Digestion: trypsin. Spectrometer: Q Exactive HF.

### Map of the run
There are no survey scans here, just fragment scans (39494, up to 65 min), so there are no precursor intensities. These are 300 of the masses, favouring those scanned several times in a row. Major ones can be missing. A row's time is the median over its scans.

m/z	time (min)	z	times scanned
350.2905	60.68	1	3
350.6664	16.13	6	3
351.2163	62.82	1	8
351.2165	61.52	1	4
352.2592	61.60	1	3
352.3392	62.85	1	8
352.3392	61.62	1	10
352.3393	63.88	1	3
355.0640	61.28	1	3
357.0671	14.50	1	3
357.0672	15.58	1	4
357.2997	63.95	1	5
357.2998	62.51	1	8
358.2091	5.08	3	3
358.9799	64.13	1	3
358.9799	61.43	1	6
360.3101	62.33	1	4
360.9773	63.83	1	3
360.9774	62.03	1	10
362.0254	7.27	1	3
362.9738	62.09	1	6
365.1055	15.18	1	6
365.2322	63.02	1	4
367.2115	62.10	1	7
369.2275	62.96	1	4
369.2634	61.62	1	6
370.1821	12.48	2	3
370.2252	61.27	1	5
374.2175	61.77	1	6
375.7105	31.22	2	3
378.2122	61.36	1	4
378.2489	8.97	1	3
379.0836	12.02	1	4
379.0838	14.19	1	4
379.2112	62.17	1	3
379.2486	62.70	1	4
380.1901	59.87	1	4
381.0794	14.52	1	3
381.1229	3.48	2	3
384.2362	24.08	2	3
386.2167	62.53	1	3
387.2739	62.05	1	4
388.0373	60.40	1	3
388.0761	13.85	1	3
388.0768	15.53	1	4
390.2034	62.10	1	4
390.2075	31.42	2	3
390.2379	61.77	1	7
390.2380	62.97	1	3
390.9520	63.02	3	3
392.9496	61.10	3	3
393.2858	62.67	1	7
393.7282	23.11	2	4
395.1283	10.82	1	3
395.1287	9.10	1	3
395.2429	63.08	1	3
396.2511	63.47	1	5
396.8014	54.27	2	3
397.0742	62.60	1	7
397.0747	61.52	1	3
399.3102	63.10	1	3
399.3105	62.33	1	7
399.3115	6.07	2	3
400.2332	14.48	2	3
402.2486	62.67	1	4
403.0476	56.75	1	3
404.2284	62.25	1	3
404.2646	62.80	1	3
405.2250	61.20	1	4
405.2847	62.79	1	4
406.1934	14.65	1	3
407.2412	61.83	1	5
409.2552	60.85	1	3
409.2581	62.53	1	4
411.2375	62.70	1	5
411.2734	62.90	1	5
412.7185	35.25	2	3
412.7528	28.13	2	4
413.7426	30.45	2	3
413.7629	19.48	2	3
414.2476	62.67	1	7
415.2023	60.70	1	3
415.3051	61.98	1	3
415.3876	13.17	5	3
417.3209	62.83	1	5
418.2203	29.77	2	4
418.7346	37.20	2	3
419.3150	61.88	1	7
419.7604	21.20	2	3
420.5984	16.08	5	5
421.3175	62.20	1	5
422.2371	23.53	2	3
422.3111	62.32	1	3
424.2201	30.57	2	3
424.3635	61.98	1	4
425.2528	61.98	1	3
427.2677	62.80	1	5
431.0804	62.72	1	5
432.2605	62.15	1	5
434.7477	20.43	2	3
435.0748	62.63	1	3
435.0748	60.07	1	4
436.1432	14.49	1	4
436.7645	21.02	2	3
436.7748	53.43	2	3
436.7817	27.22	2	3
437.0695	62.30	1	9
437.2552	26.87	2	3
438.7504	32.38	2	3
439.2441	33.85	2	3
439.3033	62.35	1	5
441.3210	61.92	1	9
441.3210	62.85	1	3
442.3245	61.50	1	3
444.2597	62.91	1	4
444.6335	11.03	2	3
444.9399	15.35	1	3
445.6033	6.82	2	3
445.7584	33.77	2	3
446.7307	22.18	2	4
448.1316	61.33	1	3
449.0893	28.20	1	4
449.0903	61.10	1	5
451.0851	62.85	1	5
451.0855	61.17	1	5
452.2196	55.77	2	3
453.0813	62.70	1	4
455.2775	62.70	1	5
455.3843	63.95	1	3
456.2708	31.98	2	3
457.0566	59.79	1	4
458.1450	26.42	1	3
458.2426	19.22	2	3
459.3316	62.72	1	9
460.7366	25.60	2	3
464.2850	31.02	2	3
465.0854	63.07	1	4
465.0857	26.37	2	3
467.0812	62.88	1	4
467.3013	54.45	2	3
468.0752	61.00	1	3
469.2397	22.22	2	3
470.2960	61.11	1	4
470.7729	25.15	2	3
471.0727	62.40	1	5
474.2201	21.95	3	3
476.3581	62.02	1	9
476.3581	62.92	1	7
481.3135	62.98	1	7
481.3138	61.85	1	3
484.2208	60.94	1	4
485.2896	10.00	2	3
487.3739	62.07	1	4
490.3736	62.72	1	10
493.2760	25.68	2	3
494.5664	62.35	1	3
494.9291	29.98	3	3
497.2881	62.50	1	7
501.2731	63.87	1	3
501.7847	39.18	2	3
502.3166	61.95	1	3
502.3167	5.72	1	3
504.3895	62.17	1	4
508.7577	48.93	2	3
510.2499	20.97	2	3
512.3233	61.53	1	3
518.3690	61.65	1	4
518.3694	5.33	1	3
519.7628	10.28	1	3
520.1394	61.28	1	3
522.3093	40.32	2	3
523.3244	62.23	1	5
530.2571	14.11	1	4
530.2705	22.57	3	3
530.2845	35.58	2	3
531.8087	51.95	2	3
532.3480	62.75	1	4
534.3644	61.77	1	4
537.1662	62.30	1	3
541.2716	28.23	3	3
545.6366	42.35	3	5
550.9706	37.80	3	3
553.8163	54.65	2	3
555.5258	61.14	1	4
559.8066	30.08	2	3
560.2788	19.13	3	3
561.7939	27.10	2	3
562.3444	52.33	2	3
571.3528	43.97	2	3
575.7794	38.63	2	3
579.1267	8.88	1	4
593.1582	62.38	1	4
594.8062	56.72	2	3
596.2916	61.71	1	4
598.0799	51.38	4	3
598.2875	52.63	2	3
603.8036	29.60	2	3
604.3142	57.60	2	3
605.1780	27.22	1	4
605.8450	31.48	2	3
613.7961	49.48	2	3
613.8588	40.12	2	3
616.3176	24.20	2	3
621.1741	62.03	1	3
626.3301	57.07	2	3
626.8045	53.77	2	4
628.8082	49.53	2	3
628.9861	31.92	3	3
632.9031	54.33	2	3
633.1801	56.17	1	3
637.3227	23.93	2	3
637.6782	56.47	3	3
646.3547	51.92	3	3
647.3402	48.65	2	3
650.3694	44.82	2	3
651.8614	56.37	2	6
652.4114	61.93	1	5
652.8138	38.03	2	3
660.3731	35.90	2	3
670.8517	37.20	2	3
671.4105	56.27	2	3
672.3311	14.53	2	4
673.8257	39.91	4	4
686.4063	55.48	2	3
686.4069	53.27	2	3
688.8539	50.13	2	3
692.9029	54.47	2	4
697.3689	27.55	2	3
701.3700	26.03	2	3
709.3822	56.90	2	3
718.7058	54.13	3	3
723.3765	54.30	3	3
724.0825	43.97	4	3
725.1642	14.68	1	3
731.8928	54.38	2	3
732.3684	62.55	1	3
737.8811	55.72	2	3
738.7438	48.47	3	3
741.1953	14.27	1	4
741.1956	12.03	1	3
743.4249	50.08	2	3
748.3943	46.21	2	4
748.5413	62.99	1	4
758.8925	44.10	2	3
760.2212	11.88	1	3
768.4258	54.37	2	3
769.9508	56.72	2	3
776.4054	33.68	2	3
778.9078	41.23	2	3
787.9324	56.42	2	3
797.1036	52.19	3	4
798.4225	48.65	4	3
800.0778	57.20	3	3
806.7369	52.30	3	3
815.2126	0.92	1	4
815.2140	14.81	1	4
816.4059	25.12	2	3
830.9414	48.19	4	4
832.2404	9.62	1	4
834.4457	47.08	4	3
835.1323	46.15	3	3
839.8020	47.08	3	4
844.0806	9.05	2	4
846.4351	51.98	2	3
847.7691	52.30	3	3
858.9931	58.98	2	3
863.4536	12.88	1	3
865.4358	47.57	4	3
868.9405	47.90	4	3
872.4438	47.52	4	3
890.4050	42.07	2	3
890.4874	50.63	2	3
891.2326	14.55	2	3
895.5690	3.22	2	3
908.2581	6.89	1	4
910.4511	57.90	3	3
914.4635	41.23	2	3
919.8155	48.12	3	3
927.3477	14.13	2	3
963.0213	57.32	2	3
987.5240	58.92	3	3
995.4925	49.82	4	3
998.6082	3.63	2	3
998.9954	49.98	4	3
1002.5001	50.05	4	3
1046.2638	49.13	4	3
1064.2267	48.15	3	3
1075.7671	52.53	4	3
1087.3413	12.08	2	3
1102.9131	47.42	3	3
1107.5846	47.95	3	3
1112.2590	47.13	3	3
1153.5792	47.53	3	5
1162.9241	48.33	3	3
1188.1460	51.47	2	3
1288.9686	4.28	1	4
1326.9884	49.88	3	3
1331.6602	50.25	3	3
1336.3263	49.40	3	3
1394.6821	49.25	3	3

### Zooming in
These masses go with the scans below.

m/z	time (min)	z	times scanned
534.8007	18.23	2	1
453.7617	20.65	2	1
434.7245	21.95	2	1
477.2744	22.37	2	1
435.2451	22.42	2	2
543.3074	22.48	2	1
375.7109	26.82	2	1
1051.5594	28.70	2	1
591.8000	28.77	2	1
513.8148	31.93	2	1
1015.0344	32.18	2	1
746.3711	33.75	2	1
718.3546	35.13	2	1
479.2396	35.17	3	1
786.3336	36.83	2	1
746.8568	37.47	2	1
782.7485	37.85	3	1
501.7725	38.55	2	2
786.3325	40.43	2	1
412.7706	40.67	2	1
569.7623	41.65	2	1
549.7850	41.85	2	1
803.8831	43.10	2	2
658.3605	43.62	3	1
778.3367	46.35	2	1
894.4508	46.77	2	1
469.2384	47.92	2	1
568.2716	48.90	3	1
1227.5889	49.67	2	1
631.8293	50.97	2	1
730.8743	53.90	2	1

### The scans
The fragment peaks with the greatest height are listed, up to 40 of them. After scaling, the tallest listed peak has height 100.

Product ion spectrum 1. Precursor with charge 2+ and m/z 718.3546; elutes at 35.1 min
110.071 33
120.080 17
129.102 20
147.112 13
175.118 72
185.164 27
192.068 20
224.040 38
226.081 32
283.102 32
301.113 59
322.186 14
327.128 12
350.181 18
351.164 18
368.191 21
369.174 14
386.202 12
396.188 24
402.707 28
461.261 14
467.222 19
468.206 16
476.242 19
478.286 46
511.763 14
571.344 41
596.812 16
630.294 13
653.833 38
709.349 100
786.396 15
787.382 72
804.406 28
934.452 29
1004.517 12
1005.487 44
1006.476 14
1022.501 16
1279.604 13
Match: ENGIAFPNDFRR
ID confidence: almost certain, 99%
What each peak is:
120.080 → Imm-F
175.118 → y1
226.081 → b2-H2O
283.102 → b3-H2O
301.113 → b3
327.128 → internal-PND
396.188 → b4-H2O
402.707 → y6++
461.261 → y3-NH3
467.222 → b5-H2O
468.206 → b5-NH3
476.242 → y7++
478.286 → y3
511.763 → y8++
596.812 → y10++
630.294 → internal-PNDFR
653.833 → y11++
709.349 → precursor-H2O++
786.396 → y6-H2O
787.382 → y6-NH3
804.406 → y6
934.452 → y7-NH3
1005.487 → y8-NH3

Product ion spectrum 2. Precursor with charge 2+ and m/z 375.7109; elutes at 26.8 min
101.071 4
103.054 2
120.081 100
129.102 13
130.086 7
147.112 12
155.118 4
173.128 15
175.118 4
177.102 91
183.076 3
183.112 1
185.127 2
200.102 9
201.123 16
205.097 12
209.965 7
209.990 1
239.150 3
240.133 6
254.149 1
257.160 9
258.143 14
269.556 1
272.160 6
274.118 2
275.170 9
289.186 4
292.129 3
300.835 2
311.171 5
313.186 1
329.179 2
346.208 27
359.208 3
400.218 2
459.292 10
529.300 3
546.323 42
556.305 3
Match: GFSLAQK
ID confidence: almost certain, 99%
What each peak is:
101.071 → Imm-Q
120.081 → Imm-F
129.102 → y1-H2O
130.086 → y1-NH3
147.112 → y1
173.128 → internal-SL-CO
177.102 → a2
183.112 → internal-SL-H2O
185.127 → internal-LA
200.102 → internal-AQ
201.123 → internal-SL
205.097 → b2
254.149 → internal-SLA-H2O
257.160 → y2-H2O
258.143 → y2-NH3
272.160 → internal-SLA
274.118 → b3-H2O
275.170 → y2
292.129 → b3
313.186 → internal-LAQ
329.179 → y3-NH3
346.208 → y3
400.218 → internal-SLAQ
459.292 → y4
529.300 → y5-NH3
546.323 → y5

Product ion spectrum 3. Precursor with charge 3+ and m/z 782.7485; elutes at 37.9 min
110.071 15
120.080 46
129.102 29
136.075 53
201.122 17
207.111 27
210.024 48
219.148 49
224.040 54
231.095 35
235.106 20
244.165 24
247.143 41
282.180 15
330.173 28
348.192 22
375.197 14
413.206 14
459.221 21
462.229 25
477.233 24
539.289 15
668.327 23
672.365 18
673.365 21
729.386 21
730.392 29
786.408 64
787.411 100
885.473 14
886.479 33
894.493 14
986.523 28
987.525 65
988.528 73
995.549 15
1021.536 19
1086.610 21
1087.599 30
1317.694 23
Match: YAYGIKDPITQTTLIETGHPK
ID confidence: highly likely, 90%
What each peak is:
110.071 → Imm-H
129.102 → y1-H2O
136.075 → Imm-Y
207.111 → a2
235.106 → b2
244.165 → y2
539.289 → y5
668.327 → y6
894.493 → y8
995.549 → y9
1021.536 → b9

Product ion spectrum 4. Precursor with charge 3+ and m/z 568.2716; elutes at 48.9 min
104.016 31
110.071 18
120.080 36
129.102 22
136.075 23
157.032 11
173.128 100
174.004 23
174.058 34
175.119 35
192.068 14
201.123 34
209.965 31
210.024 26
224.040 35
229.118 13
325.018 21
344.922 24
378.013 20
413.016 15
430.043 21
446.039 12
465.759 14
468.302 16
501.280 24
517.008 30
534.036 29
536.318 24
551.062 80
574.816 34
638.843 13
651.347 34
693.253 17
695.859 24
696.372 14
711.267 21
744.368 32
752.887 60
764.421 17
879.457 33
Match: HQN(+0.98)ADGSIDLDTLFR
ID confidence: more likely than not, 65%
Other possibilities: HQ(+0.98)NADGSIDLDTLFR (less likely, 20%); none of these (less likely, 15%)
The fragments leave the site open.
What each peak is (top candidate):
110.071 → Imm-H
120.080 → Imm-F
175.119 → y1
536.318 → y4
651.347 → y5
693.253 → b7-H2O
711.267 → b7
764.421 → y6
879.457 → y7

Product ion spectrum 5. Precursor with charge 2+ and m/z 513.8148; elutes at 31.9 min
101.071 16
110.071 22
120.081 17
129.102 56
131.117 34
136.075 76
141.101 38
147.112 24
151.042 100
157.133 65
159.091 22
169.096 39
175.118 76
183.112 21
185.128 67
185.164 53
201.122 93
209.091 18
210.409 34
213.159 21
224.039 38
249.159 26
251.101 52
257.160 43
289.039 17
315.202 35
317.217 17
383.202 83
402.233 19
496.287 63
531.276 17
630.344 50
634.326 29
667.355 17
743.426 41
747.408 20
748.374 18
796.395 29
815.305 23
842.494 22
Match: ALVIVESPAK
ID confidence: almost certain, 99%
What each peak is:
129.102 → y1-H2O
147.112 → y1
157.133 → a2
185.128 → b2
201.122 → y2-NH3
315.202 → y3
402.233 → y4
531.276 → y5
630.344 → y6
743.426 → y7
842.494 → y8

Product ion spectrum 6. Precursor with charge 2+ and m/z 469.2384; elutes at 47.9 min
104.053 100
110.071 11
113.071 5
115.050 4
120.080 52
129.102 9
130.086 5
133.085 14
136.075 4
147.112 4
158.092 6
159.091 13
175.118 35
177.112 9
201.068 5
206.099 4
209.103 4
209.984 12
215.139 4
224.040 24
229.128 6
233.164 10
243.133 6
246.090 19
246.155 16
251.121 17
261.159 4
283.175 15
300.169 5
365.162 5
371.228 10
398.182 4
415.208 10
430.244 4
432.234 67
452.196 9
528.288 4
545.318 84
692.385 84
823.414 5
Match: GGMFLWAR
ID confidence: almost certain, 98%
What each peak is:
104.053 → Imm-M
115.050 → b2
120.080 → Imm-F
158.092 → y1-NH3
159.091 → Imm-W
175.118 → y1
229.128 → y2-NH3
233.164 → internal-FL-CO
246.090 → b3
246.155 → y2
261.159 → internal-FL
300.169 → internal-LW
415.208 → y3-NH3
432.234 → y3
528.288 → y4-NH3
545.318 → y4
692.385 → y5

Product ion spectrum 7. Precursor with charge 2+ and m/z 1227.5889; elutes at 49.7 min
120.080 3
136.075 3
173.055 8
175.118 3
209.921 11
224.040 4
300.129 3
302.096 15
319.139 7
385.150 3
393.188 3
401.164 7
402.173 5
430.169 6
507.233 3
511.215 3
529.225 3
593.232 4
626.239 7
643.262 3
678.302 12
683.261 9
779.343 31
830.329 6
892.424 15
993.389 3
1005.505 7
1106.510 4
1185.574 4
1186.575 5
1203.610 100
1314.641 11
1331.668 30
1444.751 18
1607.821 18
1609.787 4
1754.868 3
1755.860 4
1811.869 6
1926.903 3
Match: GDEVQNGFYLQPTLITGNNSMR
ID confidence: almost certain, 99%
What each peak is:
120.080 → Imm-F
136.075 → Imm-Y
173.055 → b2
175.118 → y1
300.129 → internal-QNG
302.096 → b3
319.139 → internal-NGF
393.188 → y3
401.164 → b4
507.233 → y4
511.215 → b5-H2O
529.225 → b5
626.239 → b6-NH3
643.262 → b6
678.302 → y6
683.261 → b7-NH3
779.343 → y7
830.329 → b8-NH3
892.424 → y8
993.389 → b9-NH3
1005.505 → y9
1186.575 → y11-NH3
1203.610 → y11
1314.641 → y12-NH3
1331.668 → y12
1444.751 → y13
1607.821 → y14
1754.868 → y15
1755.860 → y15 isotope

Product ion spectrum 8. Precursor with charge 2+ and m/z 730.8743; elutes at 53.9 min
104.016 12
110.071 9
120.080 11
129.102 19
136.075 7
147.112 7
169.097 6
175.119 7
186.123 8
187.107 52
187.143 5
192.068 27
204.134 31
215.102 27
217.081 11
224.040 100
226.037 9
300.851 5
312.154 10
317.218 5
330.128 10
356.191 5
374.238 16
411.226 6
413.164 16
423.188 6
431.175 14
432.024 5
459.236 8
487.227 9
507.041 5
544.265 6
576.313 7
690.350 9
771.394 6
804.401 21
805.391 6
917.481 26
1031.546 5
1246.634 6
Match: DVDTLLNNAMGIGK
ID confidence: almost certain, 99%
What each peak is:
129.102 → y1-H2O
147.112 → y1
186.123 → y2-H2O
187.107 → a2
204.134 → y2
215.102 → b2
217.081 → internal-DT
317.218 → y3
330.128 → b3
374.238 → y4
413.164 → b4-H2O
431.175 → b4
544.265 → b5
576.313 → y6
690.350 → y7
771.394 → b7
804.401 → y8
917.481 → y9
1246.634 → y12

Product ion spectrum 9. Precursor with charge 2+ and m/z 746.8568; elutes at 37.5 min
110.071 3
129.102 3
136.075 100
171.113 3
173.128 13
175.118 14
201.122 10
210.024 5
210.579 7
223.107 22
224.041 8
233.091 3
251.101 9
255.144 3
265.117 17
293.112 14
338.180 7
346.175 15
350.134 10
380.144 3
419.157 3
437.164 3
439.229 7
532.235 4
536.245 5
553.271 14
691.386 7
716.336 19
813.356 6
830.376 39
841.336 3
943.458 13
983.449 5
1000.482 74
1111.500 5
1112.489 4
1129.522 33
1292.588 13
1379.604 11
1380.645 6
Match: LSYEGLNYNTYR
ID confidence: almost certain, 99%
What each peak is:
136.075 → Imm-Y
171.113 → internal-GL
173.128 → a2
175.118 → y1
201.122 → b2
223.107 → internal-SY-CO
233.091 → internal-SY-H2O
251.101 → internal-SY
265.117 → internal-TY
293.112 → internal-YE
338.180 → y2
346.175 → b3-H2O
350.134 → internal-YEG
380.144 → internal-SYE
437.164 → internal-SYEG
439.229 → y3
532.235 → b5-H2O
536.245 → y4-NH3
553.271 → y4
716.336 → y5
813.356 → y6-NH3
830.376 → y6
943.458 → y7
983.449 → y8-NH3
1000.482 → y8
1112.489 → y9-NH3
1129.522 → y9
1292.588 → y10

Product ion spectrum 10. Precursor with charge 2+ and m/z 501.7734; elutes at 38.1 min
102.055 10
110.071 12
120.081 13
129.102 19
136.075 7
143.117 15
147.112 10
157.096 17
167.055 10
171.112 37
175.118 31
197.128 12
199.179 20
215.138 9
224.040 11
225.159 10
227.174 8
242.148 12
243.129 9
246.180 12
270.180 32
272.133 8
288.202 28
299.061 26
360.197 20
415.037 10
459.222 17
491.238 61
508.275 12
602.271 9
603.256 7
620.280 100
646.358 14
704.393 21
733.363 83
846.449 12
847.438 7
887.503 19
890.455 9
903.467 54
Match: VGLLEMANR
ID confidence: almost certain, 99%
What each peak is:
102.055 → Imm-E
129.102 → a2
143.117 → internal-GL-CO
157.096 → b2
171.112 → internal-GL
175.118 → y1
199.179 → internal-LL-CO
227.174 → internal-LL
270.180 → b3
272.133 → y2-NH3
360.197 → y3
491.238 → y4
602.271 → y5-H2O
603.256 → y5-NH3
620.280 → y5
733.363 → y6
846.449 → y7
903.467 → y8

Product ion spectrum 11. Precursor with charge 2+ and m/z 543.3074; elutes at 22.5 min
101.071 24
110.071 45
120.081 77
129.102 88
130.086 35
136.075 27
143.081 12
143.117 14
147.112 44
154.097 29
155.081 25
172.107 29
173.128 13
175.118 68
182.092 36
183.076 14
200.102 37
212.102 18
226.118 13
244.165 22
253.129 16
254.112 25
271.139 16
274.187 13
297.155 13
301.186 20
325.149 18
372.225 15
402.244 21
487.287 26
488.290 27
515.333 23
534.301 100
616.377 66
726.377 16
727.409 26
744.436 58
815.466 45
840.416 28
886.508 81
Match: QAAAQTLQVR
ID confidence: almost certain, 99%
What each peak is:
101.071 → a1
143.081 → internal-AA
172.107 → a2
175.118 → y1
182.092 → b2-H2O
183.076 → b2-NH3
200.102 → b2
253.129 → b3-H2O
254.112 → b3-NH3
271.139 → b3
274.187 → y2
325.149 → b4-NH3
402.244 → y3
515.333 → y4
534.301 → precursor-H2O++
616.377 → y5
727.409 → y6-NH3
744.436 → y6
815.466 → y7
886.508 → y8

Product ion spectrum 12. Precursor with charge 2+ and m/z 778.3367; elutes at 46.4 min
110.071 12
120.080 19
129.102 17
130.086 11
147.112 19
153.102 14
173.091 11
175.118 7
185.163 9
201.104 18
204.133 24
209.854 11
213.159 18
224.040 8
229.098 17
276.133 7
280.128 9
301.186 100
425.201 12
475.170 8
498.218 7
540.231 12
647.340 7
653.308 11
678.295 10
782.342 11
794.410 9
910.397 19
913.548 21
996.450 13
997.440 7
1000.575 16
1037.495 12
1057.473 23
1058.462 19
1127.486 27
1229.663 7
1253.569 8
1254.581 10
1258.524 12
Match: EAPMMDEVLDYDK
ID confidence: almost certain, 99%
What each peak is:
129.102 → y1-H2O
130.086 → y1-NH3
147.112 → y1
173.091 → a2
280.128 → b3-H2O
425.201 → y3
475.170 → internal-PMMD
540.231 → y4
653.308 → y5
678.295 → y11++
996.450 → y8
1127.486 → y9
1258.524 → y10

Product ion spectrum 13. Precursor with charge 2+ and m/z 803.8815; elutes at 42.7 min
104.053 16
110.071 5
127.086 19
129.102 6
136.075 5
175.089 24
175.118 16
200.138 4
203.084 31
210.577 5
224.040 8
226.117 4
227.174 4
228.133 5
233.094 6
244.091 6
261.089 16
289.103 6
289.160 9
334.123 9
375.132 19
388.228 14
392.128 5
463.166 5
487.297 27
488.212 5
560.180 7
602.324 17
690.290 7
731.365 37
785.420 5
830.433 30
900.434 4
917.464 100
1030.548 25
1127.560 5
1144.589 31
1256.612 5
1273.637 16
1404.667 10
Match: AMMENLSVEDVVNR
ID confidence: almost certain, 99%
What each peak is:
104.053 → Imm-M
175.089 → a2
175.118 → y1
200.138 → internal-NL-CO
203.084 → b2
228.133 → internal-NL
233.094 → internal-ME-CO
244.091 → internal-EN
261.089 → internal-ME
289.160 → y2
334.123 → b3
375.132 → internal-MEN
388.228 → y3
392.128 → internal-MME
463.166 → b4
487.297 → y4
488.212 → internal-MENL
560.180 → b5-NH3
602.324 → y5
690.290 → b6
731.365 → y6
830.433 → y7
900.434 → y8-NH3
917.464 → y8
1030.548 → y9
1127.560 → y10-NH3
1144.589 → y10
1256.612 → y11-NH3
1273.637 → y11
1404.667 → y12

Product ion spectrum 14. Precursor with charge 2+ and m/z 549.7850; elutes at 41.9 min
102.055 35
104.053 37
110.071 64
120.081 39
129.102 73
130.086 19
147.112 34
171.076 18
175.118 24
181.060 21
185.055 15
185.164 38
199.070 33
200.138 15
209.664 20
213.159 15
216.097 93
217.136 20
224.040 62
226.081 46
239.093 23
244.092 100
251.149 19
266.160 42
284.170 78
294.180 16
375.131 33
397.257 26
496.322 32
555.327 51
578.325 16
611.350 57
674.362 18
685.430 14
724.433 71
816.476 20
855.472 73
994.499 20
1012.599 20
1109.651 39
Match: NEMLDVLHK
ID confidence: almost certain, 99%
What each peak is:
102.055 → Imm-E
104.053 → Imm-M
110.071 → Imm-H
129.102 → y1-H2O
130.086 → y1-NH3
147.112 → y1
185.164 → internal-VL-CO
213.159 → internal-VL
216.097 → a2
226.081 → b2-H2O
244.092 → b2
251.149 → internal-LH
266.160 → y2-H2O
284.170 → y2
375.131 → b3
397.257 → y3
496.322 → y4
611.350 → y5
724.433 → y6
855.472 → y7

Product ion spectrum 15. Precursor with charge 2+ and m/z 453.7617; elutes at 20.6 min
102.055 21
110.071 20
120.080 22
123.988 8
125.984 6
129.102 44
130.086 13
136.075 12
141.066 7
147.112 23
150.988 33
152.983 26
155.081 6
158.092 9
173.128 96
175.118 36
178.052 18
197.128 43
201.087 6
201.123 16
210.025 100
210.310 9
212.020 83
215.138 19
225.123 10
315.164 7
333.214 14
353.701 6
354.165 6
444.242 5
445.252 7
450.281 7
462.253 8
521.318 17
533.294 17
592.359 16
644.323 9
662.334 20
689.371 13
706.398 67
Match: SINAAFKR
ID confidence: almost certain, 99%
What each peak is:
120.080 → Imm-F
158.092 → y1-NH3
173.128 → a2
175.118 → y1
201.123 → b2
315.164 → b3
353.701 → y6++
450.281 → y3
521.318 → y4
592.359 → y5
689.371 → y6-NH3
706.398 → y6

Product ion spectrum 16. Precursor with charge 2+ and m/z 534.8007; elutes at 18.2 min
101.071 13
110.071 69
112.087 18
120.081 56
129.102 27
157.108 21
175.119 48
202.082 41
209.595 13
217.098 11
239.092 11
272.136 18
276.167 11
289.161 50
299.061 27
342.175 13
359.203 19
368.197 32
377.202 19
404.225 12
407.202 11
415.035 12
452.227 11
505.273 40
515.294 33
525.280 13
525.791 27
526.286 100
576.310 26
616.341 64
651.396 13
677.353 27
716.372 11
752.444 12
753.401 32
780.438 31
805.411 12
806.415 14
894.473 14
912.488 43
Match: RPVNALENR
ID confidence: almost certain, 99%
What each peak is:
112.087 → Imm-R-NH3
157.108 → y1-H2O
175.119 → y1
272.136 → y2-NH3
289.161 → y2
525.791 → precursor-H2O++
526.286 → precursor-NH3++
651.396 → b6
716.372 → y6
752.444 → a7
780.438 → b7
894.473 → b8
912.488 → y8

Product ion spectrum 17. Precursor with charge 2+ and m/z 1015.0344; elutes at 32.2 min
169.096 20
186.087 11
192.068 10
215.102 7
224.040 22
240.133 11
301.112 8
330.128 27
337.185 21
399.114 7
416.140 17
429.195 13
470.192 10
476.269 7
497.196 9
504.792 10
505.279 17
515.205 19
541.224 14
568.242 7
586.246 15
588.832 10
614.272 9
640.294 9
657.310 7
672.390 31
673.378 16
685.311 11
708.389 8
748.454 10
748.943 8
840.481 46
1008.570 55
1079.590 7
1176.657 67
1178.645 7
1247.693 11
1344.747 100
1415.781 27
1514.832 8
Match: GQDDVVAPAPAPAPAPVVETK
ID confidence: almost certain, 99%
What each peak is:
169.096 → internal-AP
186.087 → b2
215.102 → internal-DV
240.133 → internal-APA
301.112 → b3
330.128 → internal-DDV
337.185 → internal-APAP
399.114 → b4-NH3
416.140 → b4
429.195 → internal-DDVV
476.269 → y4
497.196 → b5-H2O
504.792 → y10++
515.205 → b5
588.832 → y12++
614.272 → b6
672.390 → y6
685.311 → b7
708.389 → y15++
840.481 → y8
1008.570 → y10
1079.590 → y11
1176.657 → y12
1247.693 → y13
1344.747 → y14
1415.781 → y15
1514.832 → y16

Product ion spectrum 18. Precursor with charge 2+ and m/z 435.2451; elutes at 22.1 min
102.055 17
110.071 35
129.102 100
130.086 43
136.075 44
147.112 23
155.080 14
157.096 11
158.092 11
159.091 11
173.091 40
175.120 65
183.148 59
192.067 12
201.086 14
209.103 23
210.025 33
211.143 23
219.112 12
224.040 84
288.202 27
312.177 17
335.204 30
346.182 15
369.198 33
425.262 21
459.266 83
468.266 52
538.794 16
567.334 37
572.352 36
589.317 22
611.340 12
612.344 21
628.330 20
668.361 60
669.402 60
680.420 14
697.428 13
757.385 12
Match: AEPIINGR
ID confidence: highly likely, 90%
What each peak is:
102.055 → Imm-E
158.092 → y1-NH3
173.091 → a2
175.120 → y1
201.086 → b2
335.204 → y6++
346.182 → y3
459.266 → y4
572.352 → y5
669.402 → y6

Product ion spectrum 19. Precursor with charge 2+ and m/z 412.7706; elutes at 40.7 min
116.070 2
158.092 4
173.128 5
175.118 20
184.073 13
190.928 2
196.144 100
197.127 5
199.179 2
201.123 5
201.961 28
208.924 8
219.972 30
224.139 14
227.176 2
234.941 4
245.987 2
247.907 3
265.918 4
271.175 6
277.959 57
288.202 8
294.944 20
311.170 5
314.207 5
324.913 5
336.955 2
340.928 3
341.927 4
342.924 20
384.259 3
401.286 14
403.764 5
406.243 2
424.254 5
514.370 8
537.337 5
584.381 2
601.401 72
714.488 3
Match: KPTPIIR
ID confidence: about even, 40%
Other possibilities: none of these (about even, 60%)
What each peak is:
158.092 → y1-NH3
175.118 → y1
271.175 → y2-NH3
288.202 → y2
384.259 → y3-NH3
401.286 → y3
403.764 → precursor-H2O++
406.243 → b4-H2O
424.254 → b4
537.337 → b5

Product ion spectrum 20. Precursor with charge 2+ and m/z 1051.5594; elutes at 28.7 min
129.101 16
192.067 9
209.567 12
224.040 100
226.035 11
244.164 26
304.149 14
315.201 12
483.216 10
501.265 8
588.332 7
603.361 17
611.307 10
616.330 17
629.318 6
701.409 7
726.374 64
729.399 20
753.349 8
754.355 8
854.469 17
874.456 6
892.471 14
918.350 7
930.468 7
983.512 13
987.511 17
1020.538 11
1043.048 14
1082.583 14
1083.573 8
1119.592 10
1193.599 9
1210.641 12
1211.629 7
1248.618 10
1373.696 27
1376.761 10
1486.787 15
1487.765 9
Match: KTESGLLYQVEKPGAGEAPK
ID confidence: almost certain, 99%
What each peak is:
129.101 → y1-H2O
244.164 → y2
315.201 → y3
483.216 → internal-PGAGEA
501.265 → y5
588.332 → a6
611.307 → y7-H2O
616.330 → b6
629.318 → y7
726.374 → y8
854.469 → y9
874.456 → b8-H2O
892.471 → b8
983.512 → y10
987.511 → y19++
1020.538 → b9
1043.048 → precursor-NH3++
1082.583 → y11
1119.592 → b10
1193.599 → y12-NH3
1210.641 → y12
1373.696 → y13
1486.787 → y14

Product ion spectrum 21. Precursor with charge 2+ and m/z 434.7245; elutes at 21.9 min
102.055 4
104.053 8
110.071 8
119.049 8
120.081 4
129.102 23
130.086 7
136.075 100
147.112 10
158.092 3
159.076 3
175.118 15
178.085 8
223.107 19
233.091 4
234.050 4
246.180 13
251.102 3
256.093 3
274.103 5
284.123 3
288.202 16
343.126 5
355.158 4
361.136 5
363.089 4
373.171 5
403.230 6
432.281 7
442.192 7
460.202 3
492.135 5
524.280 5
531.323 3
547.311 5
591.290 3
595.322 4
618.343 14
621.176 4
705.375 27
Match: YSADSVVK
ID confidence: almost certain, 99%
What each peak is:
129.102 → y1-H2O
130.086 → y1-NH3
136.075 → Imm-Y
147.112 → y1
159.076 → internal-SA
223.107 → a2
233.091 → b2-H2O
246.180 → y2
251.102 → b2
256.093 → internal-SAD-H2O
274.103 → internal-SAD
361.136 → internal-SADS
373.171 → internal-ADSV
432.281 → y4
547.311 → y5
618.343 → y6
705.375 → y7

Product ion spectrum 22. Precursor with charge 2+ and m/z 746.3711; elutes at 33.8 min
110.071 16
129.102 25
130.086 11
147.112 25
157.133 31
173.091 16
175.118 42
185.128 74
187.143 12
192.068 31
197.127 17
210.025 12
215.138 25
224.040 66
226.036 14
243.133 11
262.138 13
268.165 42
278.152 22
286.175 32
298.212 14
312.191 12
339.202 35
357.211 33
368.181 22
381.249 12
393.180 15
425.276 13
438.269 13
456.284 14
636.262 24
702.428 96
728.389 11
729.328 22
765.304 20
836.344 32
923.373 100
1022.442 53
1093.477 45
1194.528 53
Match: LAITAVSAENEDMK
ID confidence: almost certain, 99%
What each peak is:
129.102 → y1-H2O
130.086 → y1-NH3
147.112 → y1
157.133 → a2
173.091 → internal-TA
185.128 → b2
187.143 → internal-IT-CO
197.127 → internal-IT-H2O
215.138 → internal-IT
268.165 → internal-AIT-H2O
278.152 → y2
286.175 → internal-AIT
298.212 → b3
357.211 → internal-AITA
381.249 → b4-H2O
393.180 → y3
636.262 → y5
765.304 → y6
836.344 → y7
923.373 → y8
1022.442 → y9
1093.477 → y10
1194.528 → y11

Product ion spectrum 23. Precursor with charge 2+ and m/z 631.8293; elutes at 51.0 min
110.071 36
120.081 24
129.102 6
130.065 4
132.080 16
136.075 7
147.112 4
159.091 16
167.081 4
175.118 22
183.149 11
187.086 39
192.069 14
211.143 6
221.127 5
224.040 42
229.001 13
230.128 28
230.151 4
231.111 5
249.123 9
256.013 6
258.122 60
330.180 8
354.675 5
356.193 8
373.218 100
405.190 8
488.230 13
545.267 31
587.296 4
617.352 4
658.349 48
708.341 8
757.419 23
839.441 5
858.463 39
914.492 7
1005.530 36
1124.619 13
Match: AWFTVLGDPTR
ID confidence: almost certain, 99%
What each peak is:
120.081 → Imm-F
159.091 → Imm-W
175.118 → y1
221.127 → internal-FT-CO
230.128 → a2
231.111 → internal-FT-H2O
249.123 → internal-FT
258.122 → b2
356.193 → y3-NH3
373.218 → y3
405.190 → b3
488.230 → b4-H2O
545.267 → y5
587.296 → b5-H2O
658.349 → y6
757.419 → y7
858.463 → y8
1005.530 → y9

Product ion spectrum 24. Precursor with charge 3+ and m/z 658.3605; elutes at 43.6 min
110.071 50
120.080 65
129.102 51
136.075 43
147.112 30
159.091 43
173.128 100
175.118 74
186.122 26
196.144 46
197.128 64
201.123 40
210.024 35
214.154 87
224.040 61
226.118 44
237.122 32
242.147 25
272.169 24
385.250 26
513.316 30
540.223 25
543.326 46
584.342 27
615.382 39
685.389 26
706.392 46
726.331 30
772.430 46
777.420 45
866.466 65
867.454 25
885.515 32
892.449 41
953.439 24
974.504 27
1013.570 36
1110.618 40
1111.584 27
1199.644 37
Match: QLPQVAHWQLSTAGLAPR
ID confidence: almost certain, 99%
What each peak is:
110.071 → Imm-H
159.091 → Imm-W
175.118 → y1
214.154 → a2
242.147 → b2
272.169 → y2
513.316 → y5
584.342 → y6
685.389 → y7
772.430 → y8
866.466 → y16++
885.515 → y9
1013.570 → y10
1199.644 → y11

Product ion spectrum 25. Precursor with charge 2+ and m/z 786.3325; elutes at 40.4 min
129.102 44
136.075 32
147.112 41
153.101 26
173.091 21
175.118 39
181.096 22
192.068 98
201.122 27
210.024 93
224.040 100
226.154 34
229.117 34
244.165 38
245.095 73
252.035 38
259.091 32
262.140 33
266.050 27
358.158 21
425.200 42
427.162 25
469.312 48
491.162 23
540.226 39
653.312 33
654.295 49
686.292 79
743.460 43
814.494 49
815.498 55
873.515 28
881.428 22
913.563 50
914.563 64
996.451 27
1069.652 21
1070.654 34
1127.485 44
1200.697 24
Against scan 12, this peptide measures about 15.99 Da heavier. The peaks in common include that scan's y1, y3, y4, y5, y8 and y9. Shifted by that mass, divided by the ion's charge: scan 12's y11++ to 686.292.
Match: EAPM(+15.99)MDEVLDYDK
ID confidence: almost certain, 99%
What each peak is:
129.102 → y1-H2O
136.075 → Imm-Y
147.112 → y1
173.091 → a2
262.140 → y2
425.200 → y3
427.162 → b4-H2O
491.162 → internal-PM(+15.99)MD
540.226 → y4
653.312 → y5
654.295 → y11-CH4SO++
686.292 → y11++
881.428 → y7
996.451 → y8
1127.485 → y9

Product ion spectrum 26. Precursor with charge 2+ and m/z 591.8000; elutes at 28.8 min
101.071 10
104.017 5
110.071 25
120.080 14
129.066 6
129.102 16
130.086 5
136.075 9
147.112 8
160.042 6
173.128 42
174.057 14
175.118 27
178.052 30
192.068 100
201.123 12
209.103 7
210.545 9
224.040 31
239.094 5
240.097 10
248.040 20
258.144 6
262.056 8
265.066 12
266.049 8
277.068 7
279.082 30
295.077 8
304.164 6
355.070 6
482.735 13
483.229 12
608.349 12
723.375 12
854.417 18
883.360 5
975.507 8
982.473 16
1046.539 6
Match: SIQMDFTGKR
ID confidence: almost certain, 99%
What each peak is:
101.071 → Imm-Q
120.080 → Imm-F
173.128 → a2
175.118 → y1
201.123 → b2
482.735 → y8-H2O++
483.229 → y8-NH3++
608.349 → y5
723.375 → y6
854.417 → y7
982.473 → y8

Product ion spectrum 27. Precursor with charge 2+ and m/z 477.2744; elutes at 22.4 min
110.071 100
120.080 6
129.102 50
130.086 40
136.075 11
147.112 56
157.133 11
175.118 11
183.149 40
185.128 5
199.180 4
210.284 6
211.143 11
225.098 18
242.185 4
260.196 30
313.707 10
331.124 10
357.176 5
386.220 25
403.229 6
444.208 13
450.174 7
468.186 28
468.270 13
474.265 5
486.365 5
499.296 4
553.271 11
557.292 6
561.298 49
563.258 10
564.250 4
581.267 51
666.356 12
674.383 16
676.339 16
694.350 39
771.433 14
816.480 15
Match: HSQDLIIK
ID confidence: almost certain, 99%
What each peak is:
110.071 → Imm-H
129.102 → y1-H2O
130.086 → y1-NH3
147.112 → y1
225.098 → b2
242.185 → y2-H2O
260.196 → y2
331.124 → internal-SQD
357.176 → internal-QDL
444.208 → internal-SQDL
450.174 → b4-H2O
468.186 → b4
468.270 → precursor-H2O++
486.365 → y4
553.271 → a5
563.258 → b5-H2O
581.267 → b5
666.356 → a6
676.339 → b6-H2O
694.350 → b6
816.480 → y7

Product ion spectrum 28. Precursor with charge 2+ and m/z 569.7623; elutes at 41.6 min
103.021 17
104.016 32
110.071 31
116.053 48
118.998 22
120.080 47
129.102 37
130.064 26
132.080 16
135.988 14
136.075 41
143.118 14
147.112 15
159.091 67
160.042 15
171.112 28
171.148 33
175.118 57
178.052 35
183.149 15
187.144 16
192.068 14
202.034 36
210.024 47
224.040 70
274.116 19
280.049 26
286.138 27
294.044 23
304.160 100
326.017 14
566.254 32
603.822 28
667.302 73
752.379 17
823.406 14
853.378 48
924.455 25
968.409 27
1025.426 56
Match: LGDWTFDER
ID confidence: almost certain, 99%
What each peak is:
120.080 → Imm-F
143.118 → a2
159.091 → Imm-W
171.112 → b2
175.118 → y1
286.138 → b3
304.160 → y2
566.254 → y4
667.302 → y5
853.378 → y6
968.409 → y7
1025.426 → y8

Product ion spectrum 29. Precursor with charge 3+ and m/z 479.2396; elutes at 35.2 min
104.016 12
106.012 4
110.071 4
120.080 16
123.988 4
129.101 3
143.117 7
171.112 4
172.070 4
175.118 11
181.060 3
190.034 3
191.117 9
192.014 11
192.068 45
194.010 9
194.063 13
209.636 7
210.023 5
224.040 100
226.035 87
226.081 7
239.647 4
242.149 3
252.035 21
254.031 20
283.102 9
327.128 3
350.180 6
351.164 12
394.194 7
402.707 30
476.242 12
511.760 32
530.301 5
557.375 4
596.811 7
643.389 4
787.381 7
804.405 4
The same neutral mass as scan 1, at another charge and at about the same time. Shared peaks include that scan's y1, y6, y6++, y7++, y8++ and y10++.
Match: ENGIAFPNDFRR
ID confidence: almost certain, 99%
What each peak is:
120.080 → Imm-F
175.118 → y1
226.081 → b2-H2O
239.647 → y3++
242.149 → internal-GIA
283.102 → b3-H2O
327.128 → internal-PND
394.194 → y6-NH3++
402.707 → y6++
476.242 → y7++
511.760 → y8++
596.811 → y10++
787.381 → y6-NH3
804.405 → y6

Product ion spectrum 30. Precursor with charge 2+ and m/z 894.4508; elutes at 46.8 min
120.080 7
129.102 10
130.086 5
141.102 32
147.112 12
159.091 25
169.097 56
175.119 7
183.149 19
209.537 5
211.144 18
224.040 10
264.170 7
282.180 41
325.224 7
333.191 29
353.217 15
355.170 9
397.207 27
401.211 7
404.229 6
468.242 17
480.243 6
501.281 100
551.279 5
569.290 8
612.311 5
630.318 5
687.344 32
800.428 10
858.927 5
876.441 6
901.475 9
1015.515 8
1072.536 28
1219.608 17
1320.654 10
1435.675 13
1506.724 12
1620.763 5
Match: APLADTFGNTLGEPAWK
ID confidence: about even, 50%
Other possibilities: APLADTFGNTIGEPAWK (about even, 50%)
The I/L forms fit the peaks equally well.
What each peak is (top candidate):
120.080 → Imm-F
129.102 → y1-H2O
130.086 → y1-NH3
141.102 → a2
147.112 → y1
159.091 → Imm-W
169.097 → b2
183.149 → internal-PL-CO
211.144 → internal-PL
264.170 → b3-H2O
282.180 → b3
325.224 → a4
333.191 → y2
353.217 → b4
397.207 → internal-PLAD
404.229 → y3
468.242 → b5
501.281 → y4
551.279 → b6-H2O
569.290 → b6
612.311 → y5-H2O
630.318 → y5
687.344 → y6
800.428 → y7
858.927 → y16++
901.475 → y8
1015.515 → y9
1072.536 → y10
1219.608 → y11
1320.654 → y12
1435.675 → y13
1506.724 → y14

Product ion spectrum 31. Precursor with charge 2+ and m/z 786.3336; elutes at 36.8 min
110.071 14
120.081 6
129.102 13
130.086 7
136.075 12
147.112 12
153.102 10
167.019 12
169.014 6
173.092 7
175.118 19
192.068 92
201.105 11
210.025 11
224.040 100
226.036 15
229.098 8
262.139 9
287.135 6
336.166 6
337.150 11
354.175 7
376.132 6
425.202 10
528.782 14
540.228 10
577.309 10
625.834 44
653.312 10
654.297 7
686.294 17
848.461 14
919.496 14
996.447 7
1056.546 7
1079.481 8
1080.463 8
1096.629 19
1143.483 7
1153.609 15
The same precursor as scan 25, but 4 min earlier. A modification may sit on another residue here, which would move the fragments between the two sites. The peaks in common include that scan's y1, y2, y3, y4, y5, y8 and y11++.
Match: EAPMM(+15.99)DEVLDYDK
ID confidence: almost certain, 98%
What each peak is:
129.102 → y1-H2O
130.086 → y1-NH3
136.075 → Imm-Y
147.112 → y1
173.092 → a2
262.139 → y2
425.202 → y3
540.228 → y4
653.312 → y5
654.297 → y11-CH4SO++
686.294 → y11++
996.447 → y8
1079.481 → y9-CH4SO
1143.483 → y9

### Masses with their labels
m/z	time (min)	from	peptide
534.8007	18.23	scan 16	RPVNALENR
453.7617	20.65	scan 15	SINAAFKR
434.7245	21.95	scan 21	YSADSVVK
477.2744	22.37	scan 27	HSQDLIIK
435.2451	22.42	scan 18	AEPIINGR
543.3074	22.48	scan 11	QAAAQTLQVR
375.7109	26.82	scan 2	GFSLAQK
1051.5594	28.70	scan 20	KTESGLLYQVEKPGAGEAPK
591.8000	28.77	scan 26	SIQMDFTGKR
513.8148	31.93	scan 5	ALVIVESPAK
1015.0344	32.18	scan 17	GQDDVVAPAPAPAPAPVVETK
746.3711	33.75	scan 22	LAITAVSAENEDMK
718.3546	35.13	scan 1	ENGIAFPNDFRR
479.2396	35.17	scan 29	ENGIAFPNDFRR
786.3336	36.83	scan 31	EAPMM(+15.99)DEVLDYDK
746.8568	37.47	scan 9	LSYEGLNYNTYR
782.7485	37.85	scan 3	YAYGIKDPITQTTLIETGHPK
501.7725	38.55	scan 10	VGLLEMANR
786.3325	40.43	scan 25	EAPM(+15.99)MDEVLDYDK
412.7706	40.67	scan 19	KPTPIIR (only a guess)
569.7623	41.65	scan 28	LGDWTFDER
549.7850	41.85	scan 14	NEMLDVLHK
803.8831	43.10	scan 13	AMMENLSVEDVVNR
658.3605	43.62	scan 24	QLPQVAHWQLSTAGLAPR
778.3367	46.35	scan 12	EAPMMDEVLDYDK
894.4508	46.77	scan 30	APLADTFGNTLGEPAWK (I or L uncertain)
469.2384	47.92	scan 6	GGMFLWAR
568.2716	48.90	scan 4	HQN(+0.98)ADGSIDLDTLFR (site uncertain)
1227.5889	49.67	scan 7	GDEVQNGFYLQPTLITGNNSMR
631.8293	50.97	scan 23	AWFTVLGDPTR
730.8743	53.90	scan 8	DVDTLLNNAMGIGK